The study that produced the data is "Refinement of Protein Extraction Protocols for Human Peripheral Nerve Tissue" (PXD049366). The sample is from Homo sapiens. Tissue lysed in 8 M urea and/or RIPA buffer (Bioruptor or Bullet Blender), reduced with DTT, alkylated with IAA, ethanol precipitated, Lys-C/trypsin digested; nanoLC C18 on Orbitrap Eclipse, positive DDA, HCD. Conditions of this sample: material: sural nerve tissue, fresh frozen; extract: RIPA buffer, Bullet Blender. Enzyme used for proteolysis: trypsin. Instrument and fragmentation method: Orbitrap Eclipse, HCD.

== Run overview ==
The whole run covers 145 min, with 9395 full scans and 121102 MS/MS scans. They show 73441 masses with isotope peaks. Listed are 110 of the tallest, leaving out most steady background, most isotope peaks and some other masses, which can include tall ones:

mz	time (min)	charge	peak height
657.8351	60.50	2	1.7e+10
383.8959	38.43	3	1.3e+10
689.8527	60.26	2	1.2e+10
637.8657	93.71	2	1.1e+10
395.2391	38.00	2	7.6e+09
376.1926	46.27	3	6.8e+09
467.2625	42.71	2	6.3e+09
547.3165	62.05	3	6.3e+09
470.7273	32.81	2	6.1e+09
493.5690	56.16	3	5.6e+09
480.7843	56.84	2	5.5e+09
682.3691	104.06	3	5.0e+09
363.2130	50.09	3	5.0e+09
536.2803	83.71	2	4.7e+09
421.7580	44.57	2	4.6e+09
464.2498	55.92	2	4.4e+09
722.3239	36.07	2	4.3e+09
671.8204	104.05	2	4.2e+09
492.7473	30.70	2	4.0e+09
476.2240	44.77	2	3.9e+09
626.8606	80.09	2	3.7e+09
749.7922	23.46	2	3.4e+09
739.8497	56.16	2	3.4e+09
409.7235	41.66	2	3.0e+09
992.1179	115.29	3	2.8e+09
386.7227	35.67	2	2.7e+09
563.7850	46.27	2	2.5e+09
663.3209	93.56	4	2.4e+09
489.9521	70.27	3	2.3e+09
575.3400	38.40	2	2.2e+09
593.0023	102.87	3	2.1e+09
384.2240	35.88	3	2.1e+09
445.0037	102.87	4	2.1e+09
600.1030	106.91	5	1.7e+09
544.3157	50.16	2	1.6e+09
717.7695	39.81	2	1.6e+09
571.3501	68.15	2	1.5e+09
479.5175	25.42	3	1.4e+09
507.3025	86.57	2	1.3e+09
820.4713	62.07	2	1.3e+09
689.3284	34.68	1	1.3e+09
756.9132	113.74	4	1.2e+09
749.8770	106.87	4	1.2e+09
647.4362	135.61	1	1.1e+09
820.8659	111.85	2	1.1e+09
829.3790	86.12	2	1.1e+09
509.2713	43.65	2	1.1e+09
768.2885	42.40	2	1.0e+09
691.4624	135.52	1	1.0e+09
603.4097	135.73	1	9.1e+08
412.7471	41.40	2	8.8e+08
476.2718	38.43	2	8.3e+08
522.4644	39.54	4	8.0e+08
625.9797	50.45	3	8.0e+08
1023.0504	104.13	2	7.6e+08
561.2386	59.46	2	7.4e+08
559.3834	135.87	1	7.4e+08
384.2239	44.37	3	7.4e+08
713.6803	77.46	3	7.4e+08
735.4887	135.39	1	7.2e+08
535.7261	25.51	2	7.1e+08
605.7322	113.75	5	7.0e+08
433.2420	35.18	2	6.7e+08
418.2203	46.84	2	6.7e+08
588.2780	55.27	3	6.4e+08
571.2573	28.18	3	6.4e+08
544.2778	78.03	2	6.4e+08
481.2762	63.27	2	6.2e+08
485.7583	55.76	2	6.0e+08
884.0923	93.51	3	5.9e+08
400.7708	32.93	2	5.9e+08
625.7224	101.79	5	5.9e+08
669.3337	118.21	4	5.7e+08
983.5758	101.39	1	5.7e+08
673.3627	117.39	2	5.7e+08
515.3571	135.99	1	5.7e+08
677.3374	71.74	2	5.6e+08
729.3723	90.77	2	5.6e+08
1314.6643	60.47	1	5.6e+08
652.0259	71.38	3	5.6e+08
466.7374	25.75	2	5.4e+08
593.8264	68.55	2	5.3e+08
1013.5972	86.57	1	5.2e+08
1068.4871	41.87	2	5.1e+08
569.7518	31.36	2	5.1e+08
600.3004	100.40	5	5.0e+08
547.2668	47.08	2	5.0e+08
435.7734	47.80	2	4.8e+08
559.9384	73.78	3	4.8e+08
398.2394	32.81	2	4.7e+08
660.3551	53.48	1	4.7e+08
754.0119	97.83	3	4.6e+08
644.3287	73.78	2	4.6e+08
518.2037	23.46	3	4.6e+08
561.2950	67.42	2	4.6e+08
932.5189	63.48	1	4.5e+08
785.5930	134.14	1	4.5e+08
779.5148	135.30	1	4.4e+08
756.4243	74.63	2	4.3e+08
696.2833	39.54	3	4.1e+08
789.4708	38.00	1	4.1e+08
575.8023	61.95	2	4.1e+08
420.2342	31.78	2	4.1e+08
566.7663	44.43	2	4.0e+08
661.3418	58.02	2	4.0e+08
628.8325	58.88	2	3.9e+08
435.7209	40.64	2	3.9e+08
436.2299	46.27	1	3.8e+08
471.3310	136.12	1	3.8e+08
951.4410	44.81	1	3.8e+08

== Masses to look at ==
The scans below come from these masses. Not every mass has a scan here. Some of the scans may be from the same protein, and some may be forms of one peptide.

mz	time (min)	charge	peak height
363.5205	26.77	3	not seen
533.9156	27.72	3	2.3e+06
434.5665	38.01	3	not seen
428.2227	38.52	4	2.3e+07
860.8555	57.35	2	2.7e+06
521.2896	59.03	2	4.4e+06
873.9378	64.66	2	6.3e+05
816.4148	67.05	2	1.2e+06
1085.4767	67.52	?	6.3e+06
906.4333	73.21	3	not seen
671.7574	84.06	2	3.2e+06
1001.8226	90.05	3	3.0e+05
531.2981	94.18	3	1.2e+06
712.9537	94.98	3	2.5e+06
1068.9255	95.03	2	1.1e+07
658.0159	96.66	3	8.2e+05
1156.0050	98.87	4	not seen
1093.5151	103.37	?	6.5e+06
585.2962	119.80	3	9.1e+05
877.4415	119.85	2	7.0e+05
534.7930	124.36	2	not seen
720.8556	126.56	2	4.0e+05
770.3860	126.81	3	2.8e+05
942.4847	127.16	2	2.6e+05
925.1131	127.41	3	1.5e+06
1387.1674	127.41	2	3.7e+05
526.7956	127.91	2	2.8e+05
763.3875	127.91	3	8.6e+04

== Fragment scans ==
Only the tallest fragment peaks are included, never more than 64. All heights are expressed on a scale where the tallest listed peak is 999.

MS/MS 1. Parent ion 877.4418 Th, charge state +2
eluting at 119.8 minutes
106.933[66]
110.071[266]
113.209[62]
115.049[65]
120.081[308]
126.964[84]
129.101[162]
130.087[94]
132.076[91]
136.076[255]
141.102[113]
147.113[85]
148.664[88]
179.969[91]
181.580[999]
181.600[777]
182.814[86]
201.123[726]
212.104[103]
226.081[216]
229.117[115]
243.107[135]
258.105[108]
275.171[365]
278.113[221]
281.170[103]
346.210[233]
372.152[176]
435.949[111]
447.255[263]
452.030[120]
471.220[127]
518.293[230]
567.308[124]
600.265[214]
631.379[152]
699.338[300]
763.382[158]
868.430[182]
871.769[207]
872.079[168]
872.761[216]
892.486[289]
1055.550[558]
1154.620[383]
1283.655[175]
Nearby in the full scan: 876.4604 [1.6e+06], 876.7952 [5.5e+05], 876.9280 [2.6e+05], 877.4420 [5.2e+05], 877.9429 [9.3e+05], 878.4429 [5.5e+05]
Hits:
1. DINQEVYNFLATAGAK, 99%
Identified fragments: 147.113 (y1), 275.171 (y3), 346.210 (y4), 447.255 (y5), 518.293 (y6), 631.379 (y7), 892.486 (y9), 1055.550 (y10), 1154.620 (y11), 1283.655 (y12), 763.382 (y14++), 229.117 (b2), 471.220 (b4), 600.265 (b5), 699.338 (b6), 129.101 (y1-H2O), 130.087 (y1-NH3), 201.123 (a2), 868.430 (precursor-H2O++), 243.107 (internal-NQ), 278.113 (internal-YN), 372.152 (internal-NQE), 120.081 (F immonium), 136.076 (Y immonium)

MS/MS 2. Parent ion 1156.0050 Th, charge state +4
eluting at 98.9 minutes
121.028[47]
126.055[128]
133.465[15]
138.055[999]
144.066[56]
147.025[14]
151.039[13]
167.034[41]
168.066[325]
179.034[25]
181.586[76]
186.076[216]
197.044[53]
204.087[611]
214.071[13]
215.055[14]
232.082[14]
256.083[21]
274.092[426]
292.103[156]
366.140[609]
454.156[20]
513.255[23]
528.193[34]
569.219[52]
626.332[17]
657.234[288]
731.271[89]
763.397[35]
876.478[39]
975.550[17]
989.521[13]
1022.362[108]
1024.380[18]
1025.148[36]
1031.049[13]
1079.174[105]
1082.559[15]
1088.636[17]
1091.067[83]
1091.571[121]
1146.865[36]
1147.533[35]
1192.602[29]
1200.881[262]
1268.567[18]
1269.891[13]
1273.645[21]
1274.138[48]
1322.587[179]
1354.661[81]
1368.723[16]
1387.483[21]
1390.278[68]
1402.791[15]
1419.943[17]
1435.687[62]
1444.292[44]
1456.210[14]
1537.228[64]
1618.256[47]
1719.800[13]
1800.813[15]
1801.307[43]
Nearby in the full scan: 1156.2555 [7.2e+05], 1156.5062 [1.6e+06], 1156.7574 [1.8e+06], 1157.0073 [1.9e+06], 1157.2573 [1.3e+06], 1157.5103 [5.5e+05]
Hits:
1. NSFNISNLLVLHLSHNR with an N-glycan of about 2642 Da, composition not settled, taking the precursor as the M+1 isotope peak, 90%
Identified fragments: 513.255 (y4), 626.332 (y5), 763.397 (y6), 876.478 (y7), 975.550 (y8), 1088.636 (y9), 1402.791 (y12), 138.055 (HexNAc fragment), 144.066 (HexNAc fragment), 168.066 (HexNAc-2H2O), 186.076 (HexNAc-H2O), 204.087 (HexNAc), 274.092 (NeuAc-H2O), 292.103 (NeuAc), 366.140 (HexHexNAc), 528.193 (Hex2HexNAc), 657.234 (HexHexNAcNeuAc), 1091.067 (Y1++), 1192.602 (Y2++), 1273.645 (Y3++), 1354.661 (Y4++), 1435.687 (Y5++), 1091.571 (Y1++ iso1), 1274.138 (Y3++ iso1)

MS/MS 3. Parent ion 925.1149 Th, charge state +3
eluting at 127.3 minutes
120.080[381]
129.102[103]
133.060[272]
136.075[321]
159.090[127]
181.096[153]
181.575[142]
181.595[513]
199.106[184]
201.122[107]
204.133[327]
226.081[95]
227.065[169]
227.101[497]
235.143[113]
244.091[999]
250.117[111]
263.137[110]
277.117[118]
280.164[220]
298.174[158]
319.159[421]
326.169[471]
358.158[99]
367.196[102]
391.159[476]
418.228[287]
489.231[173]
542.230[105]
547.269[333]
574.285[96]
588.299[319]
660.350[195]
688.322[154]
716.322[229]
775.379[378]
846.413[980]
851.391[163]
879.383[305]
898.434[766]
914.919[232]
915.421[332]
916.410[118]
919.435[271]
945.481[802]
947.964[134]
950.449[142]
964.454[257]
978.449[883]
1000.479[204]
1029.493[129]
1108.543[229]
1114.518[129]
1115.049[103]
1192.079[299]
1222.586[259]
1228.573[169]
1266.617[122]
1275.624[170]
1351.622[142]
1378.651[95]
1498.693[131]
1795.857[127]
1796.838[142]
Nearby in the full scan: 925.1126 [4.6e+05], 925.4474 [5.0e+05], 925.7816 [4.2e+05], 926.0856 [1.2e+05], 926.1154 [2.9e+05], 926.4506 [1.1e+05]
Hits:
1. DQFPEVYVPTVFENYVADIEVDGK, 99%
Identified fragments: 204.133 (y2), 319.159 (y3), 418.228 (y4), 547.269 (y5), 660.350 (y6), 775.379 (y7), 846.413 (y8), 945.481 (y9), 1108.543 (y10), 1222.586 (y11), 1351.622 (y12), 1498.693 (y13), 1795.857 (y16), 898.434 (y16++), 947.964 (y17++), 1029.493 (y18++), 1192.079 (y21++), 244.091 (b2), 391.159 (b3), 716.322 (b6), 879.383 (b7), 978.449 (b8), 1275.624 (b11), 129.102 (y1-H2O), 226.081 (b2-H2O), 227.065 (b2-NH3), 688.322 (a6), 851.391 (a7), 950.449 (a8), 919.435 (precursor-NH3+++), 181.096 (internal-PT-H2O), 199.106 (internal-PT), 201.122 (internal-TV), 227.101 (internal-PE), 235.143 (internal-VY-CO), 263.137 (internal-VY), 277.117 (internal-FE), 280.164 (internal-VPT-H2O), 298.174 (internal-VPT), 326.169 (internal-PEV), 358.158 (internal-DIE), 489.231 (internal-PEVY), 574.285 (internal-PTVFE), 588.299 (internal-PEVYV), 120.080 (F immonium), 136.075 (Y immonium)

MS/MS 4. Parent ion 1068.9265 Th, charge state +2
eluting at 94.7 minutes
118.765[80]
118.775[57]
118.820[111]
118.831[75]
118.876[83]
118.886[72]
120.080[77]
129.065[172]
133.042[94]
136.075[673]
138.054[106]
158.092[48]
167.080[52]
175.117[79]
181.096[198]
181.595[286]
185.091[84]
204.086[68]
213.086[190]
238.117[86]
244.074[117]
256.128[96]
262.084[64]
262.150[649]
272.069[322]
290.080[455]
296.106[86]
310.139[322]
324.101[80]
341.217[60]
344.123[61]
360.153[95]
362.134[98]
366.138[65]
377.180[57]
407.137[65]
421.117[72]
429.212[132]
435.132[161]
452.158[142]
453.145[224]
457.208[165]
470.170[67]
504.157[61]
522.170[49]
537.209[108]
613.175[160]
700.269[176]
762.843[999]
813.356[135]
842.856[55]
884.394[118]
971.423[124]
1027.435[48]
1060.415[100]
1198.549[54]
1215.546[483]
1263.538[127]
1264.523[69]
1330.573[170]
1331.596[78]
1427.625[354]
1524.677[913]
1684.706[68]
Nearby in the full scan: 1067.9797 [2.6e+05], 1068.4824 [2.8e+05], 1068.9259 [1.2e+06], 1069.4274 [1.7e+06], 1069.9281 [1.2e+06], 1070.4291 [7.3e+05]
Hits:
1. EC[Carbamidomethyl]YC[Carbamidomethyl]PPDFPSALYC[Carbamidomethyl]DSR, 99%
Identified fragments: 175.117 (y1), 262.150 (y2), 377.180 (y3), 537.209 (y4), 700.269 (y5), 813.356 (y6), 884.394 (y7), 971.423 (y8), 1215.546 (y10), 1330.573 (y11), 1427.625 (y12), 1524.677 (y13), 762.843 (y13++), 1684.706 (y14), 842.856 (y14++), 290.080 (b2), 453.145 (b3), 613.175 (b4), 158.092 (y1-NH3), 360.153 (y3-NH3), 272.069 (b2-H2O), 435.132 (b3-H2O), 262.084 (a2), 1060.415 (precursor-NH3++), 167.080 (internal-PS-H2O), 185.091 (internal-PS), 213.086 (internal-PD), 238.117 (internal-PSA-H2O), 256.128 (internal-PSA), 296.106 (internal-C[Carbamidomethyl]Y-CO), 310.139 (internal-PPD), 324.101 (internal-C[Carbamidomethyl]Y), 457.208 (internal-PPDF), 470.170 (internal-C[Carbamidomethyl]PPD), 120.080 (F immonium), 133.042 (C(cam) immonium), 136.075 (Y immonium)

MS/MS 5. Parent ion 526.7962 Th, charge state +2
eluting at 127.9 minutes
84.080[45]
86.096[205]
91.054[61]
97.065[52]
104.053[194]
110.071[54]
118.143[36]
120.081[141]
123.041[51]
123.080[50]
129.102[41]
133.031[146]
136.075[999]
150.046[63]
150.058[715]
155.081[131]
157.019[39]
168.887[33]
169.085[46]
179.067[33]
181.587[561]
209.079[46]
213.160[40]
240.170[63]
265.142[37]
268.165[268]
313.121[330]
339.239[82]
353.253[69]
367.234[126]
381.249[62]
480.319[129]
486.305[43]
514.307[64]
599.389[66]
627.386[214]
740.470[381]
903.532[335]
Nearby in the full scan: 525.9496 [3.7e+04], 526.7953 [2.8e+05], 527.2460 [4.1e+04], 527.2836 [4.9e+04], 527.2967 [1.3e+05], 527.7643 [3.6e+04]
Hits:
1. LPGLVFLYM, 99%
Identified fragments: 150.058 (y1), 313.121 (y2), 268.165 (b3), 381.249 (b4), 480.319 (b5), 627.386 (b6), 740.470 (b7), 903.532 (b8), 240.170 (a3), 353.253 (a4), 599.389 (a6), 155.081 (internal-PG), 213.160 (internal-LV), 367.234 (internal-PGLV), 86.096 (L/I immonium), 104.053 (M immonium), 120.081 (F immonium), 136.075 (Y immonium)

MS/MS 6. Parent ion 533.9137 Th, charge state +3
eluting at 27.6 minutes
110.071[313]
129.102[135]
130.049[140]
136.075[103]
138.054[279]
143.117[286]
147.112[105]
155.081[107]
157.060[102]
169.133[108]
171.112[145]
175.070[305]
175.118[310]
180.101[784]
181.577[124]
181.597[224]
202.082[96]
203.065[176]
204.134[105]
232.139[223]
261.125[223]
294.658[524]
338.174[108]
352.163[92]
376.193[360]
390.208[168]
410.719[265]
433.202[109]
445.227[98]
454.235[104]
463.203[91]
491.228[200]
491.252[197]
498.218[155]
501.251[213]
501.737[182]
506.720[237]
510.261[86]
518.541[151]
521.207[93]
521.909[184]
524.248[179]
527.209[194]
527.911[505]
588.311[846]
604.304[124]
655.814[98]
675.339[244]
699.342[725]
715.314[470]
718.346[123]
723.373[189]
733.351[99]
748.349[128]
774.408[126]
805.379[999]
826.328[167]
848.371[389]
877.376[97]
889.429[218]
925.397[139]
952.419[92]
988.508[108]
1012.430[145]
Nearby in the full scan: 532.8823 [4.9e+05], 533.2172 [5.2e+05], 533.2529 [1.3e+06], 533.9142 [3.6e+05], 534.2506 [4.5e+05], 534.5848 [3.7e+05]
Hits:
1. DSSGQHVDVSPTSQR, 99%
Identified fragments: 175.118 (y1), 390.208 (y3), 491.252 (y4), 588.311 (y5), 294.658 (y5++), 675.339 (y6), 338.174 (y6++), 774.408 (y7), 889.429 (y8), 445.227 (y8++), 988.508 (y9), 655.814 (y12++), 699.342 (y13++), 203.065 (b2), 826.328 (b8), 925.397 (b9), 463.203 (b9++), 1012.430 (b10), 506.720 (b10++), 175.070 (a2), 527.911 (precursor-H2O+++), 352.163 (internal-HVD), 110.071 (H immonium)
Probable second peptide in the scan: LM[Oxidation]SNLDSNR (2+, m/z 533.25): 261.125 (b2), 376.193 (y3), 604.304 (y5), 718.346 (y6), 805.379 (y7)

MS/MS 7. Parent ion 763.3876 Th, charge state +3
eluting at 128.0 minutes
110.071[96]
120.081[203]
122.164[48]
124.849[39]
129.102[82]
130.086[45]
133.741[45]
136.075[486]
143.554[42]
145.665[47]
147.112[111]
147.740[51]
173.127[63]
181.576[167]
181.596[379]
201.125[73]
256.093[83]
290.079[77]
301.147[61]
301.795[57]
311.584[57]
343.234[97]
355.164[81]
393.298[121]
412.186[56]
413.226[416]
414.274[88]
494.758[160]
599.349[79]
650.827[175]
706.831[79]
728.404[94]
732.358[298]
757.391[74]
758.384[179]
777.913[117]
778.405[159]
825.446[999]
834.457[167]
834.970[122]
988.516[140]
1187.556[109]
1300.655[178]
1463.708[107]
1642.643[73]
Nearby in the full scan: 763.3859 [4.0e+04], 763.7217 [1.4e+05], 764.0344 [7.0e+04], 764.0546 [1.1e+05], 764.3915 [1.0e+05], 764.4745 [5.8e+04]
Hits:
1. DGTVLC[Carbamidomethyl]ELIN[Deamidated]ALYPEGQAPVK, 80%
Identified fragments: 147.112 (y1), 343.234 (y3), 414.274 (y4), 599.349 (y6), 728.404 (y7), 825.446 (y8), 413.226 (y8++), 988.516 (y9), 494.758 (y9++), 1187.556 (b11), 1300.655 (b12), 1463.708 (b13), 129.102 (y1-H2O), 130.086 (y1-NH3), 256.093 (b3-H2O), 355.164 (b4-H2O), 757.391 (precursor-H2O+++), 173.127 (internal-TV-CO), 201.125 (internal-TV), 290.079 (internal-C[Carbamidomethyl]E), 412.186 (internal-PEGQ), 136.075 (Y immonium)

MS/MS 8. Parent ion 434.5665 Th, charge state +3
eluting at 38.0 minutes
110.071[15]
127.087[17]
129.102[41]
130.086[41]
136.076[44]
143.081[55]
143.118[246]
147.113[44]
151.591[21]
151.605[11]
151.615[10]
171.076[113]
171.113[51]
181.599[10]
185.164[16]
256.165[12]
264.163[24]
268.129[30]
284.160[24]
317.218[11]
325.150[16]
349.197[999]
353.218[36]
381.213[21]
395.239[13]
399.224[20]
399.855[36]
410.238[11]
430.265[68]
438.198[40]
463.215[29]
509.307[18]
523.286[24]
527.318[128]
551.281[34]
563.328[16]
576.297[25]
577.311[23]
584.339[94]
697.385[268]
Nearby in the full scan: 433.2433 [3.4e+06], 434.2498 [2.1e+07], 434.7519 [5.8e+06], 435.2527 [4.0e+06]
Hits:
1. AIHQLYLDSNK, 85%
Identified fragments: 147.113 (y1), 463.215 (y4), 576.297 (y5), 563.328 (b5), 129.102 (y1-H2O), 130.086 (y1-NH3), 110.071 (H immonium), 136.076 (Y immonium)

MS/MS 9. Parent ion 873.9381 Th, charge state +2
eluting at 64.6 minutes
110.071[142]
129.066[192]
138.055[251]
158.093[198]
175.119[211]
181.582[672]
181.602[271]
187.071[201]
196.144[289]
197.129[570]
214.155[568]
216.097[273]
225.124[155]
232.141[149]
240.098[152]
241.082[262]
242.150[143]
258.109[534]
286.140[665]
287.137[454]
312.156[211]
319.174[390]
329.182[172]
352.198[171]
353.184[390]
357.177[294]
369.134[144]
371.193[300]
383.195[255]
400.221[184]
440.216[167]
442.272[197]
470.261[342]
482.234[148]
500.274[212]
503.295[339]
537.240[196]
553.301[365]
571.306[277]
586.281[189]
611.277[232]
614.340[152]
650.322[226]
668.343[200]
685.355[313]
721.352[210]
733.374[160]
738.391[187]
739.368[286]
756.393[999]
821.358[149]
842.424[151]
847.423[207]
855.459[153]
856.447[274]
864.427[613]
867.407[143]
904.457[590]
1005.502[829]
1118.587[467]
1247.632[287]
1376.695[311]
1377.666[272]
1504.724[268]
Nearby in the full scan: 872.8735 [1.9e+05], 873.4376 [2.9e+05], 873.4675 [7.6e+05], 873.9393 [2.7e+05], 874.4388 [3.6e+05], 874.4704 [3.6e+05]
Hits:
1. QIQEEITGNTEALSGR via the M+1 peak, 90%
Identified fragments: 175.119 (y1), 232.141 (y2), 319.174 (y3), 503.295 (y5), 733.374 (y7), 847.423 (y8), 904.457 (y9), 1005.502 (y10), 1118.587 (y11), 1247.632 (y12), 1504.724 (y14), 242.150 (b2), 842.424 (b7), 158.093 (y1-NH3), 225.124 (b2-NH3), 352.198 (b3-H2O), 353.184 (b3-NH3), 482.234 (b4-NH3), 611.277 (b5-NH3), 214.155 (a2), 864.427 (precursor-H2O++), 329.182 (internal-ALSG), 371.193 (internal-IQE)

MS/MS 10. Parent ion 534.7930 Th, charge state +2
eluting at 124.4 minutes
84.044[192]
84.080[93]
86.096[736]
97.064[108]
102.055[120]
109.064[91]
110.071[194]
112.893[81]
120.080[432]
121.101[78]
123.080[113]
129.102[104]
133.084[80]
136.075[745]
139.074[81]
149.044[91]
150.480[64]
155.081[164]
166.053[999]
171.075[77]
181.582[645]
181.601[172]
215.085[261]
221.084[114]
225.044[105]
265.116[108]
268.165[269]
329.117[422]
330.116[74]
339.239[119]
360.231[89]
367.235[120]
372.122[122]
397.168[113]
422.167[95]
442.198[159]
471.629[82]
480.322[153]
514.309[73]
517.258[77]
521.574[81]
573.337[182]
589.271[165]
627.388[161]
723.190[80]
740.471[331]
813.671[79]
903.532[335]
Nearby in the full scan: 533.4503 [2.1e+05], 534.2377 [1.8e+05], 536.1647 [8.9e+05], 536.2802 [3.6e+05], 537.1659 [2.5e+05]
Against scan 5, this peptide measures about 15.99 Da heavier. Shared peaks include that scan's b3, b5, b6, b7 and b8. Shifted by that mass: scan 5's y1 to 166.053, y2 to 329.117.
Hits:
1. LPGLVFLYM[Oxidation], 99%
Identified fragments: 166.053 (y1), 329.117 (y2), 442.198 (y3), 589.271 (y4), 268.165 (b3), 480.322 (b5), 627.388 (b6), 740.471 (b7), 903.532 (b8), 102.055 (y1-CH4SO), 155.081 (internal-PG), 360.231 (internal-LVF), 367.235 (internal-PGLV), 86.096 (L/I immonium), 120.080 (F immonium), 136.075 (Y immonium)

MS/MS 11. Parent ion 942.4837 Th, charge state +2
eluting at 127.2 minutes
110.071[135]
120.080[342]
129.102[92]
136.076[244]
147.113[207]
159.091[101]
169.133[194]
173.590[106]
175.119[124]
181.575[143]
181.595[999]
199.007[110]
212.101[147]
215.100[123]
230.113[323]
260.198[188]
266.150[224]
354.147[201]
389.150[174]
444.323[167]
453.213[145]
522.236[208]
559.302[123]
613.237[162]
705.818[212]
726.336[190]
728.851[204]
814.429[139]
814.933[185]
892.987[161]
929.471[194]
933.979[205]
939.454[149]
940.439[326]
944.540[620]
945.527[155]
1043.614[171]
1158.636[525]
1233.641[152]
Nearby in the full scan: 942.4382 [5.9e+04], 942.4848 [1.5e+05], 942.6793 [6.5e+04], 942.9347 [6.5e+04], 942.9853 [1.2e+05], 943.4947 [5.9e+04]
Hits:
1. C[Pyro-carbamidomethyl]LPVC[Carbamidomethyl]IDVGTDNIALLK, 75%
Identified fragments: 147.113 (y1), 260.198 (y2), 444.323 (y4), 944.540 (y9), 1043.614 (y10), 1158.636 (y11), 814.429 (y15++), 354.147 (b3), 453.213 (b4), 613.237 (b5), 726.336 (b6), 940.439 (b8), 129.102 (y1-H2O), 933.979 (precursor-NH3++), 389.150 (internal-C[Carbamidomethyl]ID), 814.933 (y15++ iso1)

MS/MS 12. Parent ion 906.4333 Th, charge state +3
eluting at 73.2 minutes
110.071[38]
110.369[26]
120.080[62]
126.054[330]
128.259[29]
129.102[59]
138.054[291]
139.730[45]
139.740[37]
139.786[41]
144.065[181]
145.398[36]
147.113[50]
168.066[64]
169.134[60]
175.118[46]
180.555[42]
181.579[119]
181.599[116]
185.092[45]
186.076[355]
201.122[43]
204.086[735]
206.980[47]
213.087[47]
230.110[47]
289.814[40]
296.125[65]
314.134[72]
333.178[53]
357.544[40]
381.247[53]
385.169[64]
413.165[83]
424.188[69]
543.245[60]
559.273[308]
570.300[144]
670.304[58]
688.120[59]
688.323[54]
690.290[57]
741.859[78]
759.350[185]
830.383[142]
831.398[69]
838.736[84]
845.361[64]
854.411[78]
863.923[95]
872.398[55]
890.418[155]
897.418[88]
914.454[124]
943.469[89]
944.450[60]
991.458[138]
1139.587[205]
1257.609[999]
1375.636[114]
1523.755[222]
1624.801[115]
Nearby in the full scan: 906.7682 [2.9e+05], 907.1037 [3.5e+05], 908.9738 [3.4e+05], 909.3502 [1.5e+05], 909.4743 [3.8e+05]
Hits:
1. TETGATETVTPSEAPVLAAEPEADK with O-linked sugar of composition HexNAc1 (+203.079 Da) (unlocalised), 90%
Identified fragments: 147.113 (y1), 333.178 (y3), 559.273 (y5), 688.323 (y6), 759.350 (y7), 830.383 (y8), 943.469 (y9), 1139.587 (y11), 570.300 (y11++), 1523.755 (y15), 1624.801 (y16), 690.290 (b7), 890.418 (b9), 991.458 (b10), 1375.636 (b14), 129.102 (y1-H2O), 670.304 (y6-H2O), 213.087 (b2-H2O), 314.134 (b3-H2O), 543.245 (b6-H2O), 872.398 (b9-H2O), 138.054 (HexNAc fragment), 144.065 (HexNAc fragment), 168.066 (HexNAc-2H2O), 186.076 (HexNAc-H2O), 204.086 (HexNAc), 838.736 (Y0+++), 1257.609 (Y0++), 185.092 (internal-PS), 201.122 (internal-TV), 381.247 (internal-APVL), 385.169 (internal-PSEA), 413.165 (internal-PEAD)

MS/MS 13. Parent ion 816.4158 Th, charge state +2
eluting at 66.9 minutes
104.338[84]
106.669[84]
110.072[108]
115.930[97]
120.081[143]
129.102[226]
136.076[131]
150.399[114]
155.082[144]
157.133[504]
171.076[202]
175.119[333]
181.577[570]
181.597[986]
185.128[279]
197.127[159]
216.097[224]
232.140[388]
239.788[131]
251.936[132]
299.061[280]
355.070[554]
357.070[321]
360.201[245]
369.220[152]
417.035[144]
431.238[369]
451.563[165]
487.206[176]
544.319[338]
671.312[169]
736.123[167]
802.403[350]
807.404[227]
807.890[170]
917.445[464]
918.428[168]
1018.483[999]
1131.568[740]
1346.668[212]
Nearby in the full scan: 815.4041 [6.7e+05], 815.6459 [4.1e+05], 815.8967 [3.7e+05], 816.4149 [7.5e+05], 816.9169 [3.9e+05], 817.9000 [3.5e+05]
Hits:
1. ALTSQLTDEELAQGR, 99%
Identified fragments: 175.119 (y1), 232.140 (y2), 360.201 (y3), 431.238 (y4), 544.319 (y5), 802.403 (y7), 917.445 (y8), 1018.483 (y9), 1131.568 (y10), 1346.668 (y12), 185.128 (b2), 157.133 (a2), 807.404 (precursor-H2O++), 807.890 (precursor-NH3++), 216.097 (internal-SQ), 487.206 (internal-DEEL)

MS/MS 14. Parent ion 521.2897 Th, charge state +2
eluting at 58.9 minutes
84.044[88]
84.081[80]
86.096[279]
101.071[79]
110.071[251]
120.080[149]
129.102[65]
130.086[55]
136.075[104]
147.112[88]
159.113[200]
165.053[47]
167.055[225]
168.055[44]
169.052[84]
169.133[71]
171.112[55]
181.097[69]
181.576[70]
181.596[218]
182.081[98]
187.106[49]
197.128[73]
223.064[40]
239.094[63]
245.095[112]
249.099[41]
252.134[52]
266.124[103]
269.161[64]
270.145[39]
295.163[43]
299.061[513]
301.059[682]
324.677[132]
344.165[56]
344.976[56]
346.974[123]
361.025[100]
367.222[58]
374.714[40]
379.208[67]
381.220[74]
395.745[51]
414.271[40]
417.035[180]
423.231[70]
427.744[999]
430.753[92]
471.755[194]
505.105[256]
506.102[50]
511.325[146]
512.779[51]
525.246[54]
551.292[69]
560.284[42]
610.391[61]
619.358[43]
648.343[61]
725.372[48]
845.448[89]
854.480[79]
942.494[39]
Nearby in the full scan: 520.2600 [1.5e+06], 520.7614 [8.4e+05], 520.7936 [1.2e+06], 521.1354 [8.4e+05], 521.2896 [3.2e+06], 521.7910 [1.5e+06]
Hits:
1. VPTAIHQLY, 75%
Identified fragments: 182.081 (y1), 295.163 (y2), 423.231 (y3), 560.284 (y4), 845.448 (y7), 942.494 (y8), 471.755 (y8++), 197.128 (b2), 619.358 (b6), 430.753 (b8++), 169.133 (a2), 512.779 (precursor-NH3++), 84.044 (Q-NH3 immonium), 86.096 (L/I immonium), 101.071 (Q immonium), 110.071 (H immonium), 136.075 (Y immonium)

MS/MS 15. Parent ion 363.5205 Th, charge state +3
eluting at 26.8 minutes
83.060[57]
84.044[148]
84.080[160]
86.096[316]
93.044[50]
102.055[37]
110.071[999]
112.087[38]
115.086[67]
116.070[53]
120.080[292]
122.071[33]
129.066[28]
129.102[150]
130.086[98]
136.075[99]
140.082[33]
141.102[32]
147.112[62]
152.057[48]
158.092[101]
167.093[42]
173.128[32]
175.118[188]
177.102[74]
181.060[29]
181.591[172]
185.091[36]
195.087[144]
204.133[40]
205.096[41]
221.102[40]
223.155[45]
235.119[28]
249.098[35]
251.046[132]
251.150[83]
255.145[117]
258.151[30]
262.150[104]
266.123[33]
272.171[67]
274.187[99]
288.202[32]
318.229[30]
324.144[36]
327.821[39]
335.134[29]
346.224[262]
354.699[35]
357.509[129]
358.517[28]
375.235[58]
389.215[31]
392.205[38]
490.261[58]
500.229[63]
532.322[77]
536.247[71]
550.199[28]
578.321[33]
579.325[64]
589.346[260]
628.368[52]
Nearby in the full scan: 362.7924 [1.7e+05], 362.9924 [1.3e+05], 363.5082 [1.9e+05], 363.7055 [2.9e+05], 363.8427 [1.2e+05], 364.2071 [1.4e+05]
Hits:
1. GHAYAVTDVR, 99%
Identified fragments: 175.118 (y1), 274.187 (y2), 389.215 (y3), 490.261 (y4), 195.087 (b2), 266.123 (b3), 500.229 (b5), 158.092 (y1-NH3), 167.093 (a2), 110.071 (H immonium), 112.087 (R-NH3 immonium), 136.075 (Y immonium)

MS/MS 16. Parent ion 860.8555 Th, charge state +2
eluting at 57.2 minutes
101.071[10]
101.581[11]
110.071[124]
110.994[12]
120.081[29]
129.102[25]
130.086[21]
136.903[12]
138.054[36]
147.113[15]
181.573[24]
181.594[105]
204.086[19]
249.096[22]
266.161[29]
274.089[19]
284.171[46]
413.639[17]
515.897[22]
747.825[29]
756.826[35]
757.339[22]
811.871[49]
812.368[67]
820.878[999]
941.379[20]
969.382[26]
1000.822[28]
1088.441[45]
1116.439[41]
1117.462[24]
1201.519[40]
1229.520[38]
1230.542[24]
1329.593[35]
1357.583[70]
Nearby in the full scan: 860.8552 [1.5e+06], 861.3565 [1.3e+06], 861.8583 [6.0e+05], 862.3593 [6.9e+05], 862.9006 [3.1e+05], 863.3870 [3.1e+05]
Hits: no peptide assigned

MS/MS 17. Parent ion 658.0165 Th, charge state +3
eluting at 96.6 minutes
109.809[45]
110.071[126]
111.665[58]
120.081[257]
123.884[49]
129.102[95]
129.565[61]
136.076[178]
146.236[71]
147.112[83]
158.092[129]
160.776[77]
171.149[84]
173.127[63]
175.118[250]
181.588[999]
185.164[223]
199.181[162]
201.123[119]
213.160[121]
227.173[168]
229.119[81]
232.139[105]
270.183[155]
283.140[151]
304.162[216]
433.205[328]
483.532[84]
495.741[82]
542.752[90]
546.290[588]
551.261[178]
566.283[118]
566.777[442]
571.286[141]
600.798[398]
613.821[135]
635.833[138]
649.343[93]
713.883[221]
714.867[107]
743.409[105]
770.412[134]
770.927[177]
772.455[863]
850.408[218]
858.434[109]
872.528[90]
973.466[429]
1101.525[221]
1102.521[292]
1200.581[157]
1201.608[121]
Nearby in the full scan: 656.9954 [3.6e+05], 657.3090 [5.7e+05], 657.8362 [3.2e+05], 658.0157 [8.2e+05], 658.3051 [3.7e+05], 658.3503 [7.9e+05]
Hits:
1. GDRIESLSDQVLLLEER, 99%
Identified fragments: 175.118 (y1), 304.162 (y2), 433.205 (y3), 546.290 (y4), 772.455 (y6), 571.286 (b5), 858.434 (b8), 973.466 (b9), 1101.525 (b10), 551.261 (b10++), 1200.581 (b11), 600.798 (b11++), 713.883 (b13++), 770.412 (b14++), 158.092 (y1-NH3), 649.343 (y11-NH3++), 542.752 (b10-NH3++), 173.127 (internal-SL-CO), 185.164 (internal-VL-CO), 201.123 (internal-SL), 213.160 (internal-VL), 1102.521 (b10 iso1)

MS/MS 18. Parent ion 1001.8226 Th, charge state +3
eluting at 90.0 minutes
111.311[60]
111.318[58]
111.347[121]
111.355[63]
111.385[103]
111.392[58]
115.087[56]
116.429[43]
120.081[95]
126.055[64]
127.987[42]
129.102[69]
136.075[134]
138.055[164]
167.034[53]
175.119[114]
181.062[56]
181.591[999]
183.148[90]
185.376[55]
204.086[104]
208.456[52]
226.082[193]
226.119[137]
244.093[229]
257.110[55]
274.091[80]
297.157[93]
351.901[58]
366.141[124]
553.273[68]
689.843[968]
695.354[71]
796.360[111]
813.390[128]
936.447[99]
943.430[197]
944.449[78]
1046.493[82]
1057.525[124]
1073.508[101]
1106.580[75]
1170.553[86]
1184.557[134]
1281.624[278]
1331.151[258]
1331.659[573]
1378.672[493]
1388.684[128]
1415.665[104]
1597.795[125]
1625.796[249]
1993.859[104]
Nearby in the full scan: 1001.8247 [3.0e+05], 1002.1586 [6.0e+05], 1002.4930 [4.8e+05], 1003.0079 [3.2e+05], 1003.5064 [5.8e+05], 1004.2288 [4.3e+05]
Hits:
1. ENVPENSRPATGYPLPPQIFNESQYR, 90%
Identified fragments: 175.119 (y1), 553.273 (y4), 796.360 (y6), 943.430 (y7), 1184.557 (y9), 1281.624 (y10), 1378.672 (y11), 689.843 (y11++), 1331.151 (y23++), 244.093 (b2), 1415.665 (b13), 1625.796 (b15), 813.390 (b15++), 226.082 (b2-H2O), 1597.795 (a15), 226.119 (internal-PQ), 120.081 (F immonium), 136.075 (Y immonium), 1331.659 (y23++ iso1)

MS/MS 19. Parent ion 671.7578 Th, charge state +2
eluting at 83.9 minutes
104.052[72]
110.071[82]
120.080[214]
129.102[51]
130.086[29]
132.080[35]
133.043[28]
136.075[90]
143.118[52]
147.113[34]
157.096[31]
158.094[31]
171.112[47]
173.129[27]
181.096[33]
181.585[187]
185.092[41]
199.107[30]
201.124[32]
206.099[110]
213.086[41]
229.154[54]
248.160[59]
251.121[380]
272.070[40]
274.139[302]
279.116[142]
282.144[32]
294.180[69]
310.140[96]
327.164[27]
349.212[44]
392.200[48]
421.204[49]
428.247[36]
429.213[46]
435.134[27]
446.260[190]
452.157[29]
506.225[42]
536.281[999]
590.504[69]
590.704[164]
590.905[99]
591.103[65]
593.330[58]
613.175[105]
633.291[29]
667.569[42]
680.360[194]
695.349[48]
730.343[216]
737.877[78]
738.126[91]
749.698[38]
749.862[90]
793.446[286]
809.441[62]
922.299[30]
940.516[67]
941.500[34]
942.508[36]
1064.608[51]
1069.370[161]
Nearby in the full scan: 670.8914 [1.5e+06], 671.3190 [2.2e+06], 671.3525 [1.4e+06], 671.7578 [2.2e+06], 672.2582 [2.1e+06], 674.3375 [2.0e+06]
Against scan 4, this peptide measures about 794.34 Da lighter. Shared peaks include that scan's b4. Moved by the same mass: scan 4's y10 to 421.204 (y4 here), y12 to 633.291 (y6 here), y13 to 730.343 (y7 here).
Hits:
1. EC[Carbamidomethyl]YC[Carbamidomethyl]PPDFPSA, 55%
Identified fragments: 274.139 (y3), 421.204 (y4), 633.291 (y6), 730.343 (y7), 613.175 (b4), 922.299 (b7), 1069.370 (b8), 272.070 (b2-H2O), 435.134 (b3-H2O), 310.140 (internal-PPD), 120.080 (F immonium), 133.043 (C(cam) immonium), 136.075 (Y immonium)

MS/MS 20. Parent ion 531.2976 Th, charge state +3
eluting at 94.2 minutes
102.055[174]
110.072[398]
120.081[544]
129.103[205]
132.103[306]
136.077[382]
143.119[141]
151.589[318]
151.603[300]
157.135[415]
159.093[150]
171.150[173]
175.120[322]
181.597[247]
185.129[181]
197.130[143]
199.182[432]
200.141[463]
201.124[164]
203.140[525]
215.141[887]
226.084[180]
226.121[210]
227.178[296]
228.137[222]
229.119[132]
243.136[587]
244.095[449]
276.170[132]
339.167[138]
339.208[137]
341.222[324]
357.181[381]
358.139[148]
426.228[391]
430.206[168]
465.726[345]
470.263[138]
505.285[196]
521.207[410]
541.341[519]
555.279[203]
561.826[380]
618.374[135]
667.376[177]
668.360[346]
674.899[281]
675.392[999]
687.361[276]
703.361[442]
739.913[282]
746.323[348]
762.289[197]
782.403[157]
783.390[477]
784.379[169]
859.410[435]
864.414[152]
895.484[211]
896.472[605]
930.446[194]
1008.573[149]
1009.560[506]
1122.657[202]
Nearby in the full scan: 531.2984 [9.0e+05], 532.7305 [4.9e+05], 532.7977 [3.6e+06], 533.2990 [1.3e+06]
Hits:
1. LENLLLLDLQ[Deamidated]HNR, 95%
Identified fragments: 175.120 (y1), 426.228 (y3), 555.279 (y4), 668.360 (y5), 783.390 (y6), 896.472 (y7), 1009.560 (y8), 505.285 (y8++), 1122.657 (y9), 561.826 (y9++), 618.374 (y10++), 675.392 (y11++), 739.913 (y12++), 243.136 (b2), 357.181 (b3), 470.263 (b4), 339.167 (b3-H2O), 215.141 (a2), 341.222 (internal-NLL), 102.055 (E immonium), 110.072 (H immonium)

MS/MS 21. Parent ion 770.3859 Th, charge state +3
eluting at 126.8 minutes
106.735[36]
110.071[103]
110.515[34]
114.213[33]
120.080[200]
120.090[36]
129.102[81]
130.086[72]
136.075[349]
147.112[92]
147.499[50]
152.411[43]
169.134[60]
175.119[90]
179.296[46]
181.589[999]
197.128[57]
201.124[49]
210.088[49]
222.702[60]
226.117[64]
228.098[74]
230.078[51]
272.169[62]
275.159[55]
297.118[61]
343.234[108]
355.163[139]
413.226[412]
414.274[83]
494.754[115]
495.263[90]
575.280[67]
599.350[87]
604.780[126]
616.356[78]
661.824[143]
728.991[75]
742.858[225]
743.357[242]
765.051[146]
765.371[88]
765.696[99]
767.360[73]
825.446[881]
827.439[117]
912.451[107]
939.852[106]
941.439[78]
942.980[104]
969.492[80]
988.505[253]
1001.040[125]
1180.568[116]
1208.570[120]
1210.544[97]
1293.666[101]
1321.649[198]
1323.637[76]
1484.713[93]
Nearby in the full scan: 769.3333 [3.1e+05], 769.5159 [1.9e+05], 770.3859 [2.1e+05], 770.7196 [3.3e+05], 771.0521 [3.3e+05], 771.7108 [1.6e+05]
Hits:
1. DGTVLC[Carbamidomethyl]ELINALYPEGQAPVK with a sodium ion in place of a proton (+21.982 Da) (unlocalised), 40%
Identified fragments: 147.112 (y1), 343.234 (y3), 414.274 (y4), 599.350 (y6), 825.446 (y8), 413.226 (y8++), 988.505 (y9), 494.754 (y9++), 912.451 (y16++), 1208.570 (b11), 1321.649 (b12), 1484.713 (b13), 129.102 (y1-H2O), 130.086 (y1-NH3), 355.163 (b4-H2O), 1180.568 (a11), 136.075 (Y immonium)

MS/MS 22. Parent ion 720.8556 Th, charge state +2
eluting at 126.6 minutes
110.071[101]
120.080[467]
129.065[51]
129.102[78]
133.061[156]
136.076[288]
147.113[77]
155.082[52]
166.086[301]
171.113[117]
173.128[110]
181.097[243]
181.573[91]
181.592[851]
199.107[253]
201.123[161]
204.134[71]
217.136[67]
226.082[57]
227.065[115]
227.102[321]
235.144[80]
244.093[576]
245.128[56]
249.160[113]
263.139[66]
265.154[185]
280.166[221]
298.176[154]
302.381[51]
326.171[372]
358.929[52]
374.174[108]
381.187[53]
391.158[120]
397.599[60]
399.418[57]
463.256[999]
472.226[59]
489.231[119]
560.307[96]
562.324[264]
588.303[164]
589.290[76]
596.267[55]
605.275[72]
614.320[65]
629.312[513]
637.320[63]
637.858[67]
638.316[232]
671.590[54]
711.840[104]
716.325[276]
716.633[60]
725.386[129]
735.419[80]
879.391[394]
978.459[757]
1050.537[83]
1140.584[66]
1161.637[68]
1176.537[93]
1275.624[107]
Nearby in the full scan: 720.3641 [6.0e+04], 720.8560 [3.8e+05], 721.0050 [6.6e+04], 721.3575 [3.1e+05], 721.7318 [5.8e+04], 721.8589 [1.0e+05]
Compared with scan 3, this peptide measures about 1332.63 Da lighter. Shared peaks include scan 3's b2, b3, b6, b7, b8 and b11.
Hits:
1. DQFPEVYVPTVF, 99%
Identified fragments: 166.086 (y1), 265.154 (y2), 463.256 (y4), 562.324 (y5), 725.386 (y6), 244.093 (b2), 391.158 (b3), 716.325 (b6), 879.391 (b7), 978.459 (b8), 1275.624 (b11), 226.082 (b2-H2O), 227.065 (b2-NH3), 171.113 (internal-PT-CO), 173.128 (internal-TV-CO), 181.097 (internal-PT-H2O), 199.107 (internal-PT), 201.123 (internal-TV), 227.102 (internal-PE), 235.144 (internal-VY-CO), 245.128 (internal-FP), 263.139 (internal-VY), 280.166 (internal-VPT-H2O), 298.176 (internal-VPT), 326.171 (internal-PEV), 374.174 (internal-FPE), 489.231 (internal-PEVY), 588.303 (internal-PEVYV), 120.080 (F immonium), 136.076 (Y immonium)

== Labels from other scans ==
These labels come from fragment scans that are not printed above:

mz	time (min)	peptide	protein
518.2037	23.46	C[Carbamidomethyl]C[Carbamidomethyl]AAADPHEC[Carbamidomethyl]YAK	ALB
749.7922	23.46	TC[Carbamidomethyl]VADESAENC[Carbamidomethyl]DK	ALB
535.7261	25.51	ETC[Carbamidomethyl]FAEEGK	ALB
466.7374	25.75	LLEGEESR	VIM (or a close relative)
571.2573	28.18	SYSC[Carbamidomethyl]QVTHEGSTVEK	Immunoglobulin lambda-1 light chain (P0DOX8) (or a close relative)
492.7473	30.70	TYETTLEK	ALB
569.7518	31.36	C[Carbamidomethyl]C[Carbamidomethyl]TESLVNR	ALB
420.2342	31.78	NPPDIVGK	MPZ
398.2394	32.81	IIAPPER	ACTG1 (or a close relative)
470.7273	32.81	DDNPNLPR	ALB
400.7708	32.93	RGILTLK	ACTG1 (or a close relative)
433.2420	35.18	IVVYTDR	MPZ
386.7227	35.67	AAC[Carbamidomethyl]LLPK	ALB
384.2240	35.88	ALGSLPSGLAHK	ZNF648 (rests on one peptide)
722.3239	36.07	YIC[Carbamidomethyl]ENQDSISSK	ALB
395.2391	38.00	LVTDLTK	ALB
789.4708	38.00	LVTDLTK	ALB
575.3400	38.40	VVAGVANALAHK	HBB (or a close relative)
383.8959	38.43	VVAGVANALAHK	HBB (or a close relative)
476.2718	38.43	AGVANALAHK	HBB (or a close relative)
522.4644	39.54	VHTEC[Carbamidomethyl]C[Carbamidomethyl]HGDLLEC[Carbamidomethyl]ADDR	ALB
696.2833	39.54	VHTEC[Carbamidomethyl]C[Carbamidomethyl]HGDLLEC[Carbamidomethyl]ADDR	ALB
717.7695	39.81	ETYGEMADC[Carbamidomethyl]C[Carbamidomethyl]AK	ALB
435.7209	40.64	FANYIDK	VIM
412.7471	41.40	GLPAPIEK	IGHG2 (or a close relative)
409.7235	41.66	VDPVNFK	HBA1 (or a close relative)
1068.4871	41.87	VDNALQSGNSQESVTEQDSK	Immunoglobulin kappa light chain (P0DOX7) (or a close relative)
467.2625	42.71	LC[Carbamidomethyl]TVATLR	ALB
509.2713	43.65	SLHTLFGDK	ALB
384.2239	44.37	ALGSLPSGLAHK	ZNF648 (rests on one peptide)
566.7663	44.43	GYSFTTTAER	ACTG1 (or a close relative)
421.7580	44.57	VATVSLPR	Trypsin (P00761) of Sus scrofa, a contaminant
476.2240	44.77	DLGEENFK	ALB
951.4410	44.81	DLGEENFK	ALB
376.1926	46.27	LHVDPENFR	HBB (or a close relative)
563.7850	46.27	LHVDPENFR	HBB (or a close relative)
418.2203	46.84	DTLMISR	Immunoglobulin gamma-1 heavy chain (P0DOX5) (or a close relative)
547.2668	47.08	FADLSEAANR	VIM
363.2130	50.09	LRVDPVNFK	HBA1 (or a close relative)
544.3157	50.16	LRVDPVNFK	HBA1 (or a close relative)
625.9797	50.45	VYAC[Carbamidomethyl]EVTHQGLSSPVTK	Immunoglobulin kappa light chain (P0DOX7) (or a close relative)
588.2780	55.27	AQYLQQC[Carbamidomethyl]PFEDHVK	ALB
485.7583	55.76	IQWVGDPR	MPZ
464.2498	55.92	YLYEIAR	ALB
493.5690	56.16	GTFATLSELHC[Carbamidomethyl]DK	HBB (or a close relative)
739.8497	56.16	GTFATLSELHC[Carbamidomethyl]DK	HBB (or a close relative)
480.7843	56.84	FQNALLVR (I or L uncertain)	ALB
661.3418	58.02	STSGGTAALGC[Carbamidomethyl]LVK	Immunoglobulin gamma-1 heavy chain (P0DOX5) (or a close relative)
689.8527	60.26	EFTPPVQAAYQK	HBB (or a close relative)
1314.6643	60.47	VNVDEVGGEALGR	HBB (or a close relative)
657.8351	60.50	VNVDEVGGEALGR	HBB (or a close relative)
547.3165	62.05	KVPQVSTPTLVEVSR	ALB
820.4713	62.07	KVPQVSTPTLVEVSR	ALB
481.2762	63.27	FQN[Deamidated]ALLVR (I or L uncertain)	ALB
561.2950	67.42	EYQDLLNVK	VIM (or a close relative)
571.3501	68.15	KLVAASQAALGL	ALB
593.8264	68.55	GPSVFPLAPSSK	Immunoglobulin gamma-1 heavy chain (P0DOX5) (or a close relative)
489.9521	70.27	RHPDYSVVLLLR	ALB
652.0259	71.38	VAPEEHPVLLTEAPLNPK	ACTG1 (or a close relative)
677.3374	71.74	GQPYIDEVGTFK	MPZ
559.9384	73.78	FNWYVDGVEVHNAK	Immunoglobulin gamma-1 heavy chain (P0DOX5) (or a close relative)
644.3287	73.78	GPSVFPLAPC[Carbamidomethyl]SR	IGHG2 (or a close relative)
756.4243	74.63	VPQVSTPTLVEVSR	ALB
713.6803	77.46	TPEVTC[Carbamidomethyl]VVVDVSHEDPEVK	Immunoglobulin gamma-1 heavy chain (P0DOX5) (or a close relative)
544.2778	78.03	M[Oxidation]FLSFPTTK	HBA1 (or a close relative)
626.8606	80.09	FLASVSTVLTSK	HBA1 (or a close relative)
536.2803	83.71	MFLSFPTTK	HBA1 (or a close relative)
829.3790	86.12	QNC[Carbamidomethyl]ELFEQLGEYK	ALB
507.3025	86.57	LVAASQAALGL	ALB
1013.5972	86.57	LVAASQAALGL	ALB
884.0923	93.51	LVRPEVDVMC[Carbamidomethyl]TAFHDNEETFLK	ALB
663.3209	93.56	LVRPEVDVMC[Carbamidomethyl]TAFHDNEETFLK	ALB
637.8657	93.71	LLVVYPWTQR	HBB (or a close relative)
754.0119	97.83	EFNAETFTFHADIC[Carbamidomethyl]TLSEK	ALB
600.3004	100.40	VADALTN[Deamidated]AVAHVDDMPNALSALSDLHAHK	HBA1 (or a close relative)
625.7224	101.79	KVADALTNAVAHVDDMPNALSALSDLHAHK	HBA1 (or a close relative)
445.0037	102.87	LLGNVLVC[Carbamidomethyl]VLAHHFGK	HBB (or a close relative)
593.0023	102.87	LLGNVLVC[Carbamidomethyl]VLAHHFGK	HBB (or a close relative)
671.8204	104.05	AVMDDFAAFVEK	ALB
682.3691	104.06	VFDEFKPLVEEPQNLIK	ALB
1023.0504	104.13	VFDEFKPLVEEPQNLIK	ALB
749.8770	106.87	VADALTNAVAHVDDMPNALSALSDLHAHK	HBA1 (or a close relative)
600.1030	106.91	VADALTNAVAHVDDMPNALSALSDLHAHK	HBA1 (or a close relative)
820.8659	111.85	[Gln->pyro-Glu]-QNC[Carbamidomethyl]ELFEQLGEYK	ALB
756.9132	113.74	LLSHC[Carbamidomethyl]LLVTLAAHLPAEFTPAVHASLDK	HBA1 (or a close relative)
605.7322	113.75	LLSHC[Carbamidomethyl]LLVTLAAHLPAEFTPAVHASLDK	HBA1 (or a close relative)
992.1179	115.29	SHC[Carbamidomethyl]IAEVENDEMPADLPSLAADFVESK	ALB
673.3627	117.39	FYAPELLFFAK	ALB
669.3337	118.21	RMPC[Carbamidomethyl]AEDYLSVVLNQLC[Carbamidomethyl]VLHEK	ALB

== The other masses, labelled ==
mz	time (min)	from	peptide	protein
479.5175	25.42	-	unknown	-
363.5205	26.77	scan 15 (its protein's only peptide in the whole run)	GHAYAVTDVR	CAPN5 (rests on one peptide)
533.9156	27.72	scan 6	DSSGQHVDVSPTSQR	ACO2
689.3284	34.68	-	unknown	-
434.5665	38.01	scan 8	AIHQLYLDSNK	PRELP
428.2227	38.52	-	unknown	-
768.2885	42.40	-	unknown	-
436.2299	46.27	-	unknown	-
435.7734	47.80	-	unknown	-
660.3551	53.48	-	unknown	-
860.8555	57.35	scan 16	unknown	-
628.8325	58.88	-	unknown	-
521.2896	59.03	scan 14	VPTAIHQLY (uncertain)	PRELP, if the peptide is right
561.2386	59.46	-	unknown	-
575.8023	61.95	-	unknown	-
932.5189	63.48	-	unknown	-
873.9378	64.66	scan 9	QIQEEITGNTEALSGR via the M+1 peak	PARVA
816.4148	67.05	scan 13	ALTSQLTDEELAQGR	ME2
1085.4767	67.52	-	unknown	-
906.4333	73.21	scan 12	TETGATETVTPSEAPVLAAEPEADK, carrying O-linked sugar of composition HexNAc1 (+203.079 Da) at an undetermined site	TXNDC5
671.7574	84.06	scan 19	EC[Carbamidomethyl]YC[Carbamidomethyl]PPDFPSA (uncertain)	PRELP, if the peptide is right
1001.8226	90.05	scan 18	ENVPENSRPATGYPLPPQIFNESQYR	SH3BGRL
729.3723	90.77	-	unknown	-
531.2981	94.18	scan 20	LENLLLLDLQ[Deamidated]HNR	PRELP
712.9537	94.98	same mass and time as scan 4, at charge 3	EC[Carbamidomethyl]YC[Carbamidomethyl]PPDFPSALYC[Carbamidomethyl]DSR	PRELP
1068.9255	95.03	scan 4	EC[Carbamidomethyl]YC[Carbamidomethyl]PPDFPSALYC[Carbamidomethyl]DSR	PRELP
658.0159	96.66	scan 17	GDRIESLSDQVLLLEER	EGFL8
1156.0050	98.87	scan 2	NSFNISNLLVLHLSHNR plus an N-glycan near 2642 Da; its composition is open, taking the precursor as the M+1 isotope peak	PRELP
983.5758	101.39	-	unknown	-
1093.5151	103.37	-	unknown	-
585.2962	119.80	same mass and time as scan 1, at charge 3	DINQEVYNFLATAGAK	ACO2
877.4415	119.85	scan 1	DINQEVYNFLATAGAK	ACO2
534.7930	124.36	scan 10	LPGLVFLYM[Oxidation]	PRELP
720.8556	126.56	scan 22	DQFPEVYVPTVF	RHOA (or a close relative)
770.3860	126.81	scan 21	DGTVLC[Carbamidomethyl]ELINALYPEGQAPVK with a sodium ion in place of a proton (+21.982 Da) (unlocalised) (only a guess)	TAGLN2, if the peptide is right
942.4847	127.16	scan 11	C[Pyro-carbamidomethyl]LPVC[Carbamidomethyl]IDVGTDNIALLK (uncertain)	ME2, if the peptide is right
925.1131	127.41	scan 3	DQFPEVYVPTVFENYVADIEVDGK	RHOA
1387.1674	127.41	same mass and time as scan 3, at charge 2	DQFPEVYVPTVFENYVADIEVDGK	RHOA
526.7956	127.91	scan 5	LPGLVFLYM	PRELP
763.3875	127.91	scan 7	DGTVLC[Carbamidomethyl]ELIN[Deamidated]ALYPEGQAPVK (uncertain)	TAGLN2, if the peptide is right
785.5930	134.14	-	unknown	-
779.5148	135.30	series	likely an ethoxylated polymer, in a series 44.026 Da apart in neutral mass	-
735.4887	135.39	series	likely an ethoxylated polymer, in a series 44.026 Da apart in neutral mass	-
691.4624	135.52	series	likely an ethoxylated polymer, in a series 44.026 Da apart in neutral mass	-
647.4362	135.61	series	likely an ethoxylated polymer, in a series 44.026 Da apart in neutral mass	-
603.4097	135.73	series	likely an ethoxylated polymer, in a series 44.026 Da apart in neutral mass	-
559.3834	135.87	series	likely an ethoxylated polymer, in a series 44.026 Da apart in neutral mass	-
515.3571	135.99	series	likely an ethoxylated polymer, in a series 44.026 Da apart in neutral mass	-
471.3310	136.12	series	likely an ethoxylated polymer, in a series 44.026 Da apart in neutral mass	-

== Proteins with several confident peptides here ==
- Scans 1 and 6: 2 peptides of Aconitate hydratase, mitochondrial (ACO2, Q99798). These scans cover residues 145-160 and 550-564 of its 780 residues.
- Scans 2, 4, 5, 8, 10 and 20: 5 peptides of Prolargin (PRELP, P51888). These scans cover residues 76-92, 149-157, 194-206, 243-253 and 286-302 of its 382 residues. Scans 14 and 19 may belong here too.
- Scans 3 and 22: 2 peptides of Transforming protein RhoA (RHOA, P61586). These scans cover residues 28-51 of its 193 residues. 1 of the peptides could also come from a close relative.